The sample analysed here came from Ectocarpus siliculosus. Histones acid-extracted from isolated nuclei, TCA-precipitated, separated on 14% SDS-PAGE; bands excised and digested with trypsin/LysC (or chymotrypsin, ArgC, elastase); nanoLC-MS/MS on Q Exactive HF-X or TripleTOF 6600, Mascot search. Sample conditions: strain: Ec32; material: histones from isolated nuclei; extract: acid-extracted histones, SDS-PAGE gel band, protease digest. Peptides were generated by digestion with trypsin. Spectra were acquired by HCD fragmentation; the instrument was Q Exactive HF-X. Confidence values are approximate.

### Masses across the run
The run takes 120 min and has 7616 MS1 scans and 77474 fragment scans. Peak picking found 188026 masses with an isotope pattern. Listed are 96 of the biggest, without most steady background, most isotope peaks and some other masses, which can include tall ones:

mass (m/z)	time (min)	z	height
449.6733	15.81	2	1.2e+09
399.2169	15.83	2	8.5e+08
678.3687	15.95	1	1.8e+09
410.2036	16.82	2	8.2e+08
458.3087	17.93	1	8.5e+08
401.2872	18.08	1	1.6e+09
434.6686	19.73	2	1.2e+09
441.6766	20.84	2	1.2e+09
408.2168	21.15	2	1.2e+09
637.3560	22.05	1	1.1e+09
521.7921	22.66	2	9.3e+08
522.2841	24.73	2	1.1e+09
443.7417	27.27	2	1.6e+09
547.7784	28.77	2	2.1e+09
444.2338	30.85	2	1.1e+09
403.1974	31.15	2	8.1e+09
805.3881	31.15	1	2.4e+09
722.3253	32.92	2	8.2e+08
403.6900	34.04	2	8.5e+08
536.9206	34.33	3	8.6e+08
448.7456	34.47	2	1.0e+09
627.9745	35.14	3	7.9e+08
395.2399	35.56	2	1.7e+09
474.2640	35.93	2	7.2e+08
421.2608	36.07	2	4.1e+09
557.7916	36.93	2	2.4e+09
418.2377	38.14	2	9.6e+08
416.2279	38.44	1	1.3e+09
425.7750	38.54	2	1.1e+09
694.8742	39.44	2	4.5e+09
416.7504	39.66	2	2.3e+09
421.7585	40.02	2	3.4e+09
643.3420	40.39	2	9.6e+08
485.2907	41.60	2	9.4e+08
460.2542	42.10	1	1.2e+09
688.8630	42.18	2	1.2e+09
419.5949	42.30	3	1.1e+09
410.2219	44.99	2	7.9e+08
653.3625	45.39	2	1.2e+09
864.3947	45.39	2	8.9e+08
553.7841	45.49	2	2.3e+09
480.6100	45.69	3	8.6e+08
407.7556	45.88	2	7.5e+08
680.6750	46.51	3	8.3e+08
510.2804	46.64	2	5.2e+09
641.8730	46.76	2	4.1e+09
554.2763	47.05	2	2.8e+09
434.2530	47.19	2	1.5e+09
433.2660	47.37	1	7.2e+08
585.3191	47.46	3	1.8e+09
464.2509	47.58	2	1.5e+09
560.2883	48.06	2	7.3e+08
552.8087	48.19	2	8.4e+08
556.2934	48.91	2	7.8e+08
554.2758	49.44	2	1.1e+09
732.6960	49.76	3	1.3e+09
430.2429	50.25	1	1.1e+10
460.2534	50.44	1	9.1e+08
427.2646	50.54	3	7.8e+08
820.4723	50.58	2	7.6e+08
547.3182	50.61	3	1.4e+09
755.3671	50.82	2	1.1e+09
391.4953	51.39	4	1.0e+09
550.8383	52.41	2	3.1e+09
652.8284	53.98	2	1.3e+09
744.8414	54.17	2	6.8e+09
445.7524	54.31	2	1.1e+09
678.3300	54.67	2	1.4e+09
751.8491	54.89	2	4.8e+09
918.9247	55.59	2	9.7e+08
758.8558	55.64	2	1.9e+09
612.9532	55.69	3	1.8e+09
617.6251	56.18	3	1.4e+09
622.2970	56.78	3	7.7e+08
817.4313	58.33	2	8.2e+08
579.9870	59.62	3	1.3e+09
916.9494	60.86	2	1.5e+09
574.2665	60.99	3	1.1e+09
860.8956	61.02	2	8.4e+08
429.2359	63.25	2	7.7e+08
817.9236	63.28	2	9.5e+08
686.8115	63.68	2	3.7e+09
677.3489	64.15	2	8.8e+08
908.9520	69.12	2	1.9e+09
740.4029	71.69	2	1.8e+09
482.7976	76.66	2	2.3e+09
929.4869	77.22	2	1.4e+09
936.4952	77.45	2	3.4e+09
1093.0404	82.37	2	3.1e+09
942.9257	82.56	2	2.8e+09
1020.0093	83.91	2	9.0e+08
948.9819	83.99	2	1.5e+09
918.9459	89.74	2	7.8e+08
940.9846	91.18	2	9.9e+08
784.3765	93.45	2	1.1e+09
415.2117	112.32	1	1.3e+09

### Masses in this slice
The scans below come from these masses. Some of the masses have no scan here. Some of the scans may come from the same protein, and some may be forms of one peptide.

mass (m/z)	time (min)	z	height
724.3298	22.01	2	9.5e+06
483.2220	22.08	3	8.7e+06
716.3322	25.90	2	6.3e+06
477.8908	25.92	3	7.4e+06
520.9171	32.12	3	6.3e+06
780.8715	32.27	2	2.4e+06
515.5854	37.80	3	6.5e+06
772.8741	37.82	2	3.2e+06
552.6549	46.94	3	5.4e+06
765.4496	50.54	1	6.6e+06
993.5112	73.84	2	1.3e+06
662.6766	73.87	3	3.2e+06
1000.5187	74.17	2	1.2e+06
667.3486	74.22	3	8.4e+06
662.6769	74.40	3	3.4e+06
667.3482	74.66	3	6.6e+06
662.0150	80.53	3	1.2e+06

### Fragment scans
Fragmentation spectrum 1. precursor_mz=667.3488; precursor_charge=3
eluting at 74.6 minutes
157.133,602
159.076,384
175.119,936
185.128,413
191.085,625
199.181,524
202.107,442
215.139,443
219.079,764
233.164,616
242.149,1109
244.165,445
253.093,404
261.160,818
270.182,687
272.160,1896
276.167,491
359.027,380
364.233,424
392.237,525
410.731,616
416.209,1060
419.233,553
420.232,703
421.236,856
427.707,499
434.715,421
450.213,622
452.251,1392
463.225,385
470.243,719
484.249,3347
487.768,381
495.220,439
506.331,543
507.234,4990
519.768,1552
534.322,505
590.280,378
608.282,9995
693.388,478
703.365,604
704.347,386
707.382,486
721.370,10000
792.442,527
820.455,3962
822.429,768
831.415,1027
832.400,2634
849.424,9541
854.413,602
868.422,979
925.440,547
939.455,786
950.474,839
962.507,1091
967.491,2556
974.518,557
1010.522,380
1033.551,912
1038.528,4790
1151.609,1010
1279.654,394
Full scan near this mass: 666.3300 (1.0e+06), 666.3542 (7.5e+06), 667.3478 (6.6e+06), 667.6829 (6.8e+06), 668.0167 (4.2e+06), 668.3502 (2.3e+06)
Sequence: LLHDELVM[Oxidation]ALQLTGC[Propionamide]TR, fairly confident, 90%
Source protein: Glycolate Oxidase (GOX, D8LDI6)
Marked peaks: int AL-CO = 157.133; int TG = 159.076; y1 = 175.119; int AL = 185.128; int M[Oxidation]A-CO = 191.085; a2 = 199.181; int LT = 215.139; int M[Oxidation]A = 219.079; int LQ = 242.149; int HD = 253.093; int LTG = 272.160; y2 = 276.167; b3 = 364.233; b7²⁺ = 410.731; y7-H2O²⁺ = 416.209; y3 = 450.213; b8²⁺ = 484.249; int LHDE = 495.220; y4 = 507.234; b9²⁺ = 519.768; y5 = 608.282; y6 = 721.370; b7 = 820.455; y7-H2O = 831.415; y7-NH3 = 832.400; y7 = 849.424; y8 = 962.507; b8 = 967.491; y9 = 1033.551; b9 = 1038.528; b10 = 1151.609

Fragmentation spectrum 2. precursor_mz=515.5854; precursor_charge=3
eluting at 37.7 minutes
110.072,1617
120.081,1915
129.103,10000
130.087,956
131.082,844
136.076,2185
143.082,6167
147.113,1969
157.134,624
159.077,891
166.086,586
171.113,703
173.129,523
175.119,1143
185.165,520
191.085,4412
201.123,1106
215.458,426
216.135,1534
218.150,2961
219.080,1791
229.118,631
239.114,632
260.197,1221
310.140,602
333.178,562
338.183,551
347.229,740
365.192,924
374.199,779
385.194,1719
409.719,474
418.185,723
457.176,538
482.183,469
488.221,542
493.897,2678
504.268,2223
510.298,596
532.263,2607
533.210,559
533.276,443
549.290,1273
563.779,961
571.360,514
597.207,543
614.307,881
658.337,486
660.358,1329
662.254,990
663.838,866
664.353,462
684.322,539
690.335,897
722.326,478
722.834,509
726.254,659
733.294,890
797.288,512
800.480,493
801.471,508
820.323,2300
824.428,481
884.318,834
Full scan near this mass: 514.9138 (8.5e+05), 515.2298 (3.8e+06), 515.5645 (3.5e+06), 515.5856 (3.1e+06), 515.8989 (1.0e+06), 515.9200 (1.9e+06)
Sequence: SMVTHQTSYYSKL, confident, 99%
Source protein: Glycolate Oxidase (GOX, D8LDI6)
Marked peaks: imm H = 110.072; imm Y = 136.076; a2 = 191.085; b2 = 219.080; y2 = 260.197; y3 = 347.229; y4 = 510.298; y9²⁺ = 563.779; y10²⁺ = 614.307; y11²⁺ = 663.838; b6 = 684.322

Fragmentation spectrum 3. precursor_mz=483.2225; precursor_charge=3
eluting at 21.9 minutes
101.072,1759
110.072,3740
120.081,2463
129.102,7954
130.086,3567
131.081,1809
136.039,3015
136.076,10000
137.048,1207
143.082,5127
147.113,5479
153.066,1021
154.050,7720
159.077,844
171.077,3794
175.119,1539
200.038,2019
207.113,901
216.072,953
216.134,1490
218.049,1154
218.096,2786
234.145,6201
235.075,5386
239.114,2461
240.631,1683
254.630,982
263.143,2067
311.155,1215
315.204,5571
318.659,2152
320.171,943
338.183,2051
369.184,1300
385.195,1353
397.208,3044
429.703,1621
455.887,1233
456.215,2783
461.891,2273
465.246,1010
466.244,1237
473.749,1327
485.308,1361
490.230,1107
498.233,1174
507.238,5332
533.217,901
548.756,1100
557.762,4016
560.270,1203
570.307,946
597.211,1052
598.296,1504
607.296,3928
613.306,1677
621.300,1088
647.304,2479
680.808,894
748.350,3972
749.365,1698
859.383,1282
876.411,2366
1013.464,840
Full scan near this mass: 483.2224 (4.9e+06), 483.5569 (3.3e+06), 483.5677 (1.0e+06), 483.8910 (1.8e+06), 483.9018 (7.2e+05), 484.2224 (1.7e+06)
Sequence: SM[Oxidation]VTHQTSYYSK, confident, 99%
Source protein: Glycolate Oxidase (GOX, D8LDI6)
Marked peaks: imm Q = 101.072; imm H = 110.072; y1-H2O = 129.102; y1-NH3 = 130.086; imm Y = 136.076; y1 = 147.113; b2-CH4SO = 171.077; y2-H2O = 216.134; y2 = 234.145; b2 = 235.075; int TH = 239.114; int VTH-H2O = 320.171; int VTH = 338.183; y3 = 397.208; y7-H2O²⁺ = 429.703; p-CH4SO³⁺ = 461.891; int VTHQ = 466.244; y8-H2O²⁺ = 498.233; y8²⁺ = 507.238; y9-H2O²⁺ = 548.756; y9²⁺ = 557.762; y4 = 560.270; y10-H2O²⁺ = 598.296; y10²⁺ = 607.296; y5 = 647.304; y11²⁺ = 680.808; y6 = 748.350; y7-NH3 = 859.383; y7 = 876.411; y8 = 1013.464

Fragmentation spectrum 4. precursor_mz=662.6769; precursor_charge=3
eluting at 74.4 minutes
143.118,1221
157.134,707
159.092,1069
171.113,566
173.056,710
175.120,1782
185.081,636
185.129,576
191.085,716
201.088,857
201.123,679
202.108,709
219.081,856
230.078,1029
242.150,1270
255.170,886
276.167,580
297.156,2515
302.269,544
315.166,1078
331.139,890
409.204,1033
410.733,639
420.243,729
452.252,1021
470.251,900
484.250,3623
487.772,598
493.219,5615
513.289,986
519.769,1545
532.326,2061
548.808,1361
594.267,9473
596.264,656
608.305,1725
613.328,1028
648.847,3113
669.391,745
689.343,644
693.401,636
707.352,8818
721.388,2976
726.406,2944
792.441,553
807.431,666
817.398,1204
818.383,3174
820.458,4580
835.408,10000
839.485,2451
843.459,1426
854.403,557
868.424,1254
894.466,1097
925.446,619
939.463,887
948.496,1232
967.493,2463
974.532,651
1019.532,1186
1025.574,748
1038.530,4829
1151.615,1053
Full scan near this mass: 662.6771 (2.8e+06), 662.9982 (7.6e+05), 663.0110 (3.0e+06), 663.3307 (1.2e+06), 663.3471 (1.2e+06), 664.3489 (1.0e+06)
Relative to scan 1, this peptide measures about 14.02 Da lighter. Shared peaks include scan 1's b7²⁺, b8, b8²⁺, b9, b9²⁺, b10, y1 and y2. Shifted by that mass: that scan's y4 to 493.219, y5 to 594.267, y6 to 707.352, y7 to 835.408, y8 to 948.496.
Sequence: LLHDELVM[Oxidation]ALQLTGC[Carbamidomethyl]TR, confident, 99%
Source protein: Glycolate Oxidase (GOX, D8LDI6)
Marked peaks: int AL-CO = 157.134; y1 = 175.120; int AL = 185.129; int M[Oxidation]A-CO = 191.085; int M[Oxidation]A = 219.081; int LQ = 242.150; y2 = 276.167; y7-H2O²⁺ = 409.204; b7²⁺ = 410.733; b8²⁺ = 484.250; y4 = 493.219; b9²⁺ = 519.769; y5 = 594.267; b5 = 608.305; y6-H2O = 689.343; y6 = 707.352; b6 = 721.388; y7-H2O = 817.398; y7-NH3 = 818.383; b7 = 820.458; y7 = 835.408; y8 = 948.496; b8 = 967.493; b9-CH4SO = 974.532; y9 = 1019.532; b9 = 1038.530; b10 = 1151.615

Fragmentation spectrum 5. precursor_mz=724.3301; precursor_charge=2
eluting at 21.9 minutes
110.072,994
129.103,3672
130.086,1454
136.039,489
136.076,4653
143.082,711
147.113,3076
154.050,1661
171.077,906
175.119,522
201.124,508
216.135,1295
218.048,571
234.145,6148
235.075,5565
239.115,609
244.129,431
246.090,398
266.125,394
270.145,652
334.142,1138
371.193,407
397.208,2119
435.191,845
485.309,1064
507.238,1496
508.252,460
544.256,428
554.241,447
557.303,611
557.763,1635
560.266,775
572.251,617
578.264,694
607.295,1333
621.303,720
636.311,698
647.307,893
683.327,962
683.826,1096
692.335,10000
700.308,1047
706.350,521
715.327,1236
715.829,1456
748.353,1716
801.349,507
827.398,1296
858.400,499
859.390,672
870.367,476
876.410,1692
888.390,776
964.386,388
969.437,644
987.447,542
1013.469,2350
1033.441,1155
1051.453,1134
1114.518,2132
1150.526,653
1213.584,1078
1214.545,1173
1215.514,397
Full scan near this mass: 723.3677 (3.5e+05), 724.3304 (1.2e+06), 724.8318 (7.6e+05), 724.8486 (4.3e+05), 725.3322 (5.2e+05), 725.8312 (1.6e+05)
The same neutral mass as scan 3, at another charge and at about the same time. Recurring here: scan 3's y3, y5, y6, y7, y8, y8²⁺, y9²⁺ and y10²⁺.
Sequence: SM[Oxidation]VTHQTSYYSK, confident, 99%
Source protein: Glycolate Oxidase (GOX, D8LDI6)
Marked peaks: imm H = 110.072; y1-H2O = 129.103; y1-NH3 = 130.086; imm Y = 136.076; y1 = 147.113; b2-CH4SO = 171.077; int VT = 201.124; y2-H2O = 216.135; y2 = 234.145; b2 = 235.075; int TH = 239.115; int HQ = 266.125; b3-CH4SO = 270.145; b3 = 334.142; b4-CH4SO = 371.193; y3 = 397.208; b4 = 435.191; y8²⁺ = 507.238; b5-CH4SO = 508.252; a5 = 544.256; b5-H2O = 554.241; y9²⁺ = 557.763; b5 = 572.251; y10²⁺ = 607.295; b6-CH4SO = 636.311; y5 = 647.307; p-CH4SO²⁺ = 692.335; b6 = 700.308; p-H2O²⁺ = 715.327; p-H2O²⁺ isotope = 715.829; y6 = 748.353; b7 = 801.349; y7-H2O = 858.400; y7-NH3 = 859.390; y7 = 876.410; b8 = 888.390; b9-CH4SO = 987.447; y8 = 1013.469; b9-H2O = 1033.441; b9 = 1051.453; y9 = 1114.518; y10 = 1213.584

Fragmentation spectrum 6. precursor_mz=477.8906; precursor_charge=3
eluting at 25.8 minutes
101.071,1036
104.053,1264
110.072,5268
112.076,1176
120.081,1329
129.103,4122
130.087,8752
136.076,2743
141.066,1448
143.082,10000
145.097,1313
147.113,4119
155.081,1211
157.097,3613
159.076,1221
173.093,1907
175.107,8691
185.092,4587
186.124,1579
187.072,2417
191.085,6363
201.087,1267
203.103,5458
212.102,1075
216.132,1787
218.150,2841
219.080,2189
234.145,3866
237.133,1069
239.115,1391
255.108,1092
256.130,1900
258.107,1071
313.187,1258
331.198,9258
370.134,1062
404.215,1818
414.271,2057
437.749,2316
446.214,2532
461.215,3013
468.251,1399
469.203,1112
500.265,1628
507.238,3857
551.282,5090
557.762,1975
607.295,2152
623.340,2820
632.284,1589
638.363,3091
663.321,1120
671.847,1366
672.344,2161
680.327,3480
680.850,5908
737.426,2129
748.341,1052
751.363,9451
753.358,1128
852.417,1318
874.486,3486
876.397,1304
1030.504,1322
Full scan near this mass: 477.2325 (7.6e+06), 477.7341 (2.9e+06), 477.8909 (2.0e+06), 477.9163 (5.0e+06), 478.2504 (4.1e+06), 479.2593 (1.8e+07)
Compared with scan 5, this peptide measures about 16.00 Da lighter. Recurring here: that scan's y1, y2, y8²⁺, y9²⁺ and y10²⁺. Shifted by that mass: scan 5's b2 to 219.080.
Sequence: SMVTHQTSYYSK, confident, 99%
Source protein: Glycolate Oxidase (GOX, D8LDI6)
Marked peaks: imm Q = 101.071; imm M = 104.053; imm H = 110.072; y1-H2O = 129.103; y1-NH3 = 130.087; imm Y = 136.076; y1 = 147.113; a2 = 191.085; y2-H2O = 216.132; b2 = 219.080; y2 = 234.145; y8²⁺ = 507.238; y9²⁺ = 557.762; y10²⁺ = 607.295
Probably mixed in: TTAEFGEAK (2+), giving b2 = 203.103; y2 = 218.150; y4 = 404.215; y5 = 551.282; y6 = 680.327; y7 = 751.363

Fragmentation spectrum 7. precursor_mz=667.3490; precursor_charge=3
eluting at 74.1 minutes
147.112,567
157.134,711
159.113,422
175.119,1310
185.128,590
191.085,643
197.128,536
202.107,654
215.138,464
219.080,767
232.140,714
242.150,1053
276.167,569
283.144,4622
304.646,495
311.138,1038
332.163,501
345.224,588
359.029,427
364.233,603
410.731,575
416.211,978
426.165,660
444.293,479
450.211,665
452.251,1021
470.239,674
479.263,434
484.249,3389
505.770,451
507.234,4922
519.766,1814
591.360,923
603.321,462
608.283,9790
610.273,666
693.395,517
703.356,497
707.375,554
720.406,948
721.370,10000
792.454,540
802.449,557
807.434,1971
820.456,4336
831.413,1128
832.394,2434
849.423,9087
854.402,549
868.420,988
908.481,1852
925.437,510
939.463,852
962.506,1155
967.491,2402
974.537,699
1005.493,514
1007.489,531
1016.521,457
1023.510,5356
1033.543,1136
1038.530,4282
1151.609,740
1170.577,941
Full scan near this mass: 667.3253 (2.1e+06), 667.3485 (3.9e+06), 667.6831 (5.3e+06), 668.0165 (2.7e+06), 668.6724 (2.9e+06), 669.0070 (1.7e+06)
The same precursor as scan 1. The peaks in common include scan 1's y2, y3, y4, y5, y6, y7, y8 and y9.
Sequence: LLHDELVM[Oxidation]ALQLTGC[Propionamide]TR, fairly confident, 90%
Source protein: Glycolate Oxidase (GOX, D8LDI6)
Marked peaks: int AL-CO = 157.134; y1 = 175.119; int AL = 185.128; int M[Oxidation]A-CO = 191.085; int LT-H2O = 197.128; int LT = 215.138; int M[Oxidation]A = 219.080; int LQ = 242.150; y2 = 276.167; y5²⁺ = 304.646; int M[Oxidation]AL = 332.163; b3 = 364.233; b7²⁺ = 410.731; y7-H2O²⁺ = 416.211; y3 = 450.211; b4 = 479.263; b8²⁺ = 484.249; y4 = 507.234; b9²⁺ = 519.766; y5 = 608.283; y6-H2O = 703.356; y6 = 721.370; b7-H2O = 802.449; b7 = 820.456; y7-H2O = 831.413; y7-NH3 = 832.394; y7 = 849.423; y8 = 962.506; b8 = 967.491; y9-NH3 = 1016.521; y9 = 1033.543; b9 = 1038.530; b10 = 1151.609

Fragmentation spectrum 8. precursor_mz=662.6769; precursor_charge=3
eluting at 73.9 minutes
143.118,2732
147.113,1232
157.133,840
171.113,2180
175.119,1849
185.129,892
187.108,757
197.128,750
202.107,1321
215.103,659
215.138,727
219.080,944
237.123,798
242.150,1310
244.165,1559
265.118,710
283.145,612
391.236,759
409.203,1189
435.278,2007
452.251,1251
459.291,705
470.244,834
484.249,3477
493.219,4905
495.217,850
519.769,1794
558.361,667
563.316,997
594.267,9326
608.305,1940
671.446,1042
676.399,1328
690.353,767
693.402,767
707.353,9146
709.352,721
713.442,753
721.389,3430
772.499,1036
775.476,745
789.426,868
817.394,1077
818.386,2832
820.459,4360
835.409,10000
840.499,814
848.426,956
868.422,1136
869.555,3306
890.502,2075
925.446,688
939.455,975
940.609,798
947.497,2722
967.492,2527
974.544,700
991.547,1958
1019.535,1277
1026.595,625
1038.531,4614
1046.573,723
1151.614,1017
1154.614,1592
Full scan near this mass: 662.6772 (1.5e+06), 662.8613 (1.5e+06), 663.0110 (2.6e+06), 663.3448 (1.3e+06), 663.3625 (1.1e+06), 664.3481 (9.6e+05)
Same precursor as scan 4 and at about the same time. Recurring here: scan 4's b9²⁺, b10, y1, y4, y5, y6, y7 and y9.
Sequence: LLHDELVM[Oxidation]ALQLTGC[Carbamidomethyl]TR, confident, 99%
Source protein: Glycolate Oxidase (GOX, D8LDI6)
Marked peaks: int AL-CO = 157.133; y1 = 175.119; int AL = 185.129; int LT-H2O = 197.128; int LT = 215.138; int M[Oxidation]A = 219.080; int LQ = 242.150; y7-H2O²⁺ = 409.203; b8²⁺ = 484.249; y4 = 493.219; int LHDE = 495.217; b9²⁺ = 519.769; y5 = 594.267; b5 = 608.305; y6 = 707.353; b6 = 721.389; y7-H2O = 817.394; y7-NH3 = 818.386; b7 = 820.459; y7 = 835.409; b8 = 967.492; y9 = 1019.535; b9 = 1038.531; b10 = 1151.614
Probably mixed in: AVYTDVLTAFPK (2+), giving y1 = 147.113; b2 = 171.113; y2 = 244.165; y3 = 391.236; y5 = 563.316; y7 = 775.476; y8 = 890.502; y9 = 991.547; y10 = 1154.614

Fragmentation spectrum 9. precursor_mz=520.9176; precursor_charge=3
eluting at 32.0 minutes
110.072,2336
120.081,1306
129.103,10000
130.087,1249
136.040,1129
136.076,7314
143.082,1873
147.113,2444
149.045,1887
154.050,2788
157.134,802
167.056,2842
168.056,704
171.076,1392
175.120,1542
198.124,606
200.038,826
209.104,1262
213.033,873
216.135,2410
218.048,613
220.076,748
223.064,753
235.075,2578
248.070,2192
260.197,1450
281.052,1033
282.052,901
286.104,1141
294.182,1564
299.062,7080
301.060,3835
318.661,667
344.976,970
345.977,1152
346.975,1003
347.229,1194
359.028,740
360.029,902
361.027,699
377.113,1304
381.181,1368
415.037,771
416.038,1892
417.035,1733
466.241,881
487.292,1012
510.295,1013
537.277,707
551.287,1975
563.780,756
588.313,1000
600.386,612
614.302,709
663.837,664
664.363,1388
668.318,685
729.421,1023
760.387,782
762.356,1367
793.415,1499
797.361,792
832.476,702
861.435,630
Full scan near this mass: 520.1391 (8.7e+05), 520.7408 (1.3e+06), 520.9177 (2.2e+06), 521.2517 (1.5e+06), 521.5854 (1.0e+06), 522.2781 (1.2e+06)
Relative to scan 2, the neutral mass is about 16.00 Da heavier. Shared peaks include that scan's y2, y3, y4, y9²⁺, y10²⁺ and y11²⁺. Shifted by that mass: scan 2's b2 to 235.075.
Sequence: SM[Oxidation]VTHQTSYYSKL, confident, 99%
Source protein: Glycolate Oxidase (GOX, D8LDI6)
Marked peaks: imm H = 110.072; imm Y = 136.076; b2-CH4SO = 171.076; b2 = 235.075; y2 = 260.197; y3 = 347.229; y4 = 510.295; y9²⁺ = 563.780; y10²⁺ = 614.302; y11²⁺ = 663.837; y6 = 760.387; y7 = 861.435
Probably mixed in: SC[Carbamidomethyl]ELGISM[Oxidation]K (2+), giving y1 = 147.113; b2 = 248.070; b3 = 377.113; y3 = 381.181; y5 = 551.287; y7 = 793.415

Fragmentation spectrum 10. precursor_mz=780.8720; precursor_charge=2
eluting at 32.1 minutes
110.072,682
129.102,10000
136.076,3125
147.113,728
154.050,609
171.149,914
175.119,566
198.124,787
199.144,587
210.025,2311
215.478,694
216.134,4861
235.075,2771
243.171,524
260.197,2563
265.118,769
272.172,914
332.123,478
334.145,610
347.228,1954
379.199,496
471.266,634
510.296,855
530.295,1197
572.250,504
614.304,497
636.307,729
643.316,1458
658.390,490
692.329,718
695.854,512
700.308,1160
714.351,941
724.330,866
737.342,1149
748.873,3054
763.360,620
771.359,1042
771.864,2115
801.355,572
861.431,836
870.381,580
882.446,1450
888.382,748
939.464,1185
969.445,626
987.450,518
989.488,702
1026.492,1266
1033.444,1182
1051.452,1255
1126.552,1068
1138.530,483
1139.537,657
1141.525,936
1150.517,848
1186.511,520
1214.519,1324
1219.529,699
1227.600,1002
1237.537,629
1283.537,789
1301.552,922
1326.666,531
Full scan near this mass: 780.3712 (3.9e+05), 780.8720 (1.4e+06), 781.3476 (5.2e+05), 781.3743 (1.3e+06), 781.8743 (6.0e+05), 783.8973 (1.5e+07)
Same neutral mass as scan 9, at another charge and at about the same time. Recurring here: that scan's b2, y2, y3, y4, y7 and y10²⁺.
Sequence: SM[Oxidation]VTHQTSYYSKL, confident, 99%
Source protein: Glycolate Oxidase (GOX, D8LDI6)
Marked peaks: imm H = 110.072; imm Y = 136.076; b2 = 235.075; y2-NH3 = 243.171; y2 = 260.197; b3 = 334.145; y3 = 347.228; int YSK = 379.199; y4 = 510.296; b5 = 572.250; y10²⁺ = 614.304; b6-CH4SO = 636.307; b6 = 700.308; p-CH4SO²⁺ = 748.873; p-H2O²⁺ = 771.864; b7 = 801.355; y7 = 861.431; b8-H2O = 870.381; b8 = 888.382; b9-CH4SO = 987.450; y8 = 989.488; b9-H2O = 1033.444; b9 = 1051.452; y9 = 1126.552; b10-CH4SO = 1150.517; a10 = 1186.511; b10 = 1214.519; y10 = 1227.600; b11-H2O = 1283.537; b11 = 1301.552; y11 = 1326.666

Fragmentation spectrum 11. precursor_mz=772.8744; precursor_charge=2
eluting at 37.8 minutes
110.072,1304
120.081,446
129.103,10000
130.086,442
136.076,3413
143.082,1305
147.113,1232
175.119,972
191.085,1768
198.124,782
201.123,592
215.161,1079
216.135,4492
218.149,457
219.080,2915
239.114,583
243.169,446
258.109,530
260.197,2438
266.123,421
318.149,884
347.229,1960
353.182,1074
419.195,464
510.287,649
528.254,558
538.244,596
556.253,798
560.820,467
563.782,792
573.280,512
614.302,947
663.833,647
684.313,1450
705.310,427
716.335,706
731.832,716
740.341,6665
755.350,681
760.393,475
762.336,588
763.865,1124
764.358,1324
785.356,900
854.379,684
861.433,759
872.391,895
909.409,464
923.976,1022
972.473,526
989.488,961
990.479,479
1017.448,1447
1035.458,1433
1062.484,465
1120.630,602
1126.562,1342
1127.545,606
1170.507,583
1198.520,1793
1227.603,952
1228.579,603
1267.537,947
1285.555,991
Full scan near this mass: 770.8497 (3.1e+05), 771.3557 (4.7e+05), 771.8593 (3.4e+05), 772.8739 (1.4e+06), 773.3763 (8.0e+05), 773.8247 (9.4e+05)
The same neutral mass as scan 2, at another charge and at about the same time. The peaks in common include scan 2's b2, b6, y2, y3, y4, y9²⁺, y10²⁺ and y11²⁺.
Sequence: SMVTHQTSYYSKL, confident, 99%
Source protein: Glycolate Oxidase (GOX, D8LDI6)
Marked peaks: imm H = 110.072; imm Y = 136.076; a2 = 191.085; int SK-H2O = 198.124; int VT = 201.123; int SK = 216.135; b2 = 219.080; int TH = 239.114; y2-NH3 = 243.169; y2 = 260.197; int HQ = 266.123; b3 = 318.149; y3 = 347.229; b4 = 419.195; y4 = 510.287; b5-H2O = 538.244; b5 = 556.253; y9²⁺ = 563.782; y10²⁺ = 614.302; y11²⁺ = 663.833; b6 = 684.313; y6 = 760.393; p-H2O²⁺ = 763.865; p-NH3²⁺ = 764.358; b7 = 785.356; b8-H2O = 854.379; y7 = 861.433; b8 = 872.391; y8-NH3 = 972.473; y8 = 989.488; b9-H2O = 1017.448; b9 = 1035.458; y9 = 1126.562; b10 = 1198.520; y10 = 1227.603; b11-H2O = 1267.537; b11 = 1285.555

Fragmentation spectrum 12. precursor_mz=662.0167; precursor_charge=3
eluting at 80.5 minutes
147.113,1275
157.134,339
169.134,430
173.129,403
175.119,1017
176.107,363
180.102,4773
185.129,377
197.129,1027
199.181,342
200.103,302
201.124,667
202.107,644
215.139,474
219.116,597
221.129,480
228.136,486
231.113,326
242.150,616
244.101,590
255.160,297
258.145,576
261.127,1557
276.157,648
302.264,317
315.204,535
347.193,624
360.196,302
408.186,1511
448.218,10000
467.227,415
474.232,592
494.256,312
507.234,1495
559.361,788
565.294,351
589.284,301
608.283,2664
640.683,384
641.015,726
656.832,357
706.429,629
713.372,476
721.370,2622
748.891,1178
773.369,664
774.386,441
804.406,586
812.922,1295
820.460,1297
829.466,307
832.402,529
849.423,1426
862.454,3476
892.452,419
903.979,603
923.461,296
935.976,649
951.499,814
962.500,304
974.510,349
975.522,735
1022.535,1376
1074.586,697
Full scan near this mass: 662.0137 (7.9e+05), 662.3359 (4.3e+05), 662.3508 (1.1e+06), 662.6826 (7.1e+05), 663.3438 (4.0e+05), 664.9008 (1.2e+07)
Compared with scan 1, this peptide measures about 16.00 Da lighter. Shared peaks include that scan's b7, y1, y4, y5, y6, y7 and y8. Moved by the same mass: scan 1's b8 to 951.499, b9 to 1022.535.
Sequence: LLHDELVMALQLTGC[Propionamide]TR, leaning, 70%; alternatively IM[Oxidation]VQALTDRFVEAFAEK, doubtful, 10%; alternatively something else, doubtful, 20%
More than one sequence is compatible with the scan.
Source protein: Glycolate Oxidase (GOX, D8LDI6), if the peptide is right
Marked peaks for the leading candidate: y1 = 175.119; a2 = 199.181; y4 = 507.234; y5 = 608.283; y6 = 721.370; b7 = 820.460; y7-NH3 = 832.402; y7 = 849.423; y16²⁺ = 935.976; b8 = 951.499; y8 = 962.500; b9 = 1022.535

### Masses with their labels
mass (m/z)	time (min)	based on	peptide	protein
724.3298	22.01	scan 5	SM[Oxidation]VTHQTSYYSK	GOX
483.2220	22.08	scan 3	SM[Oxidation]VTHQTSYYSK	GOX
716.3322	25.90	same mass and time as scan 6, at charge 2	SMVTHQTSYYSK	GOX
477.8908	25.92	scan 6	SMVTHQTSYYSK	GOX
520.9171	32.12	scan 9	SM[Oxidation]VTHQTSYYSKL	GOX
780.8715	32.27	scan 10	SM[Oxidation]VTHQTSYYSKL	GOX
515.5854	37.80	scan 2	SMVTHQTSYYSKL	GOX
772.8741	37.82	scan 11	SMVTHQTSYYSKL	GOX
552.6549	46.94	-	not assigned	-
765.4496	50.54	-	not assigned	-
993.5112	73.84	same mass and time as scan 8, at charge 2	LLHDELVM[Oxidation]ALQLTGC[Carbamidomethyl]TR	GOX
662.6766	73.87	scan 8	LLHDELVM[Oxidation]ALQLTGC[Carbamidomethyl]TR	GOX
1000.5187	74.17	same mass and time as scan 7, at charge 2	LLHDELVM[Oxidation]ALQLTGC[Propionamide]TR	GOX
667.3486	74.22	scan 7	LLHDELVM[Oxidation]ALQLTGC[Propionamide]TR	GOX
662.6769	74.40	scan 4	LLHDELVM[Oxidation]ALQLTGC[Carbamidomethyl]TR	GOX
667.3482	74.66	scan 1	LLHDELVM[Oxidation]ALQLTGC[Propionamide]TR	GOX
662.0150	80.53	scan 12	LLHDELVMALQLTGC[Propionamide]TR (uncertain)	GOX, if the peptide is right

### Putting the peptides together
- Scans 1, 2, 3, 4, 5, 6, 7, 8, 9, 10 and 11: 3 peptides of Glycolate Oxidase (GOX, D8LDI6). These scans cover residues 359-375 and 382-394 of its 394 residues. Scan 12 may belong here too.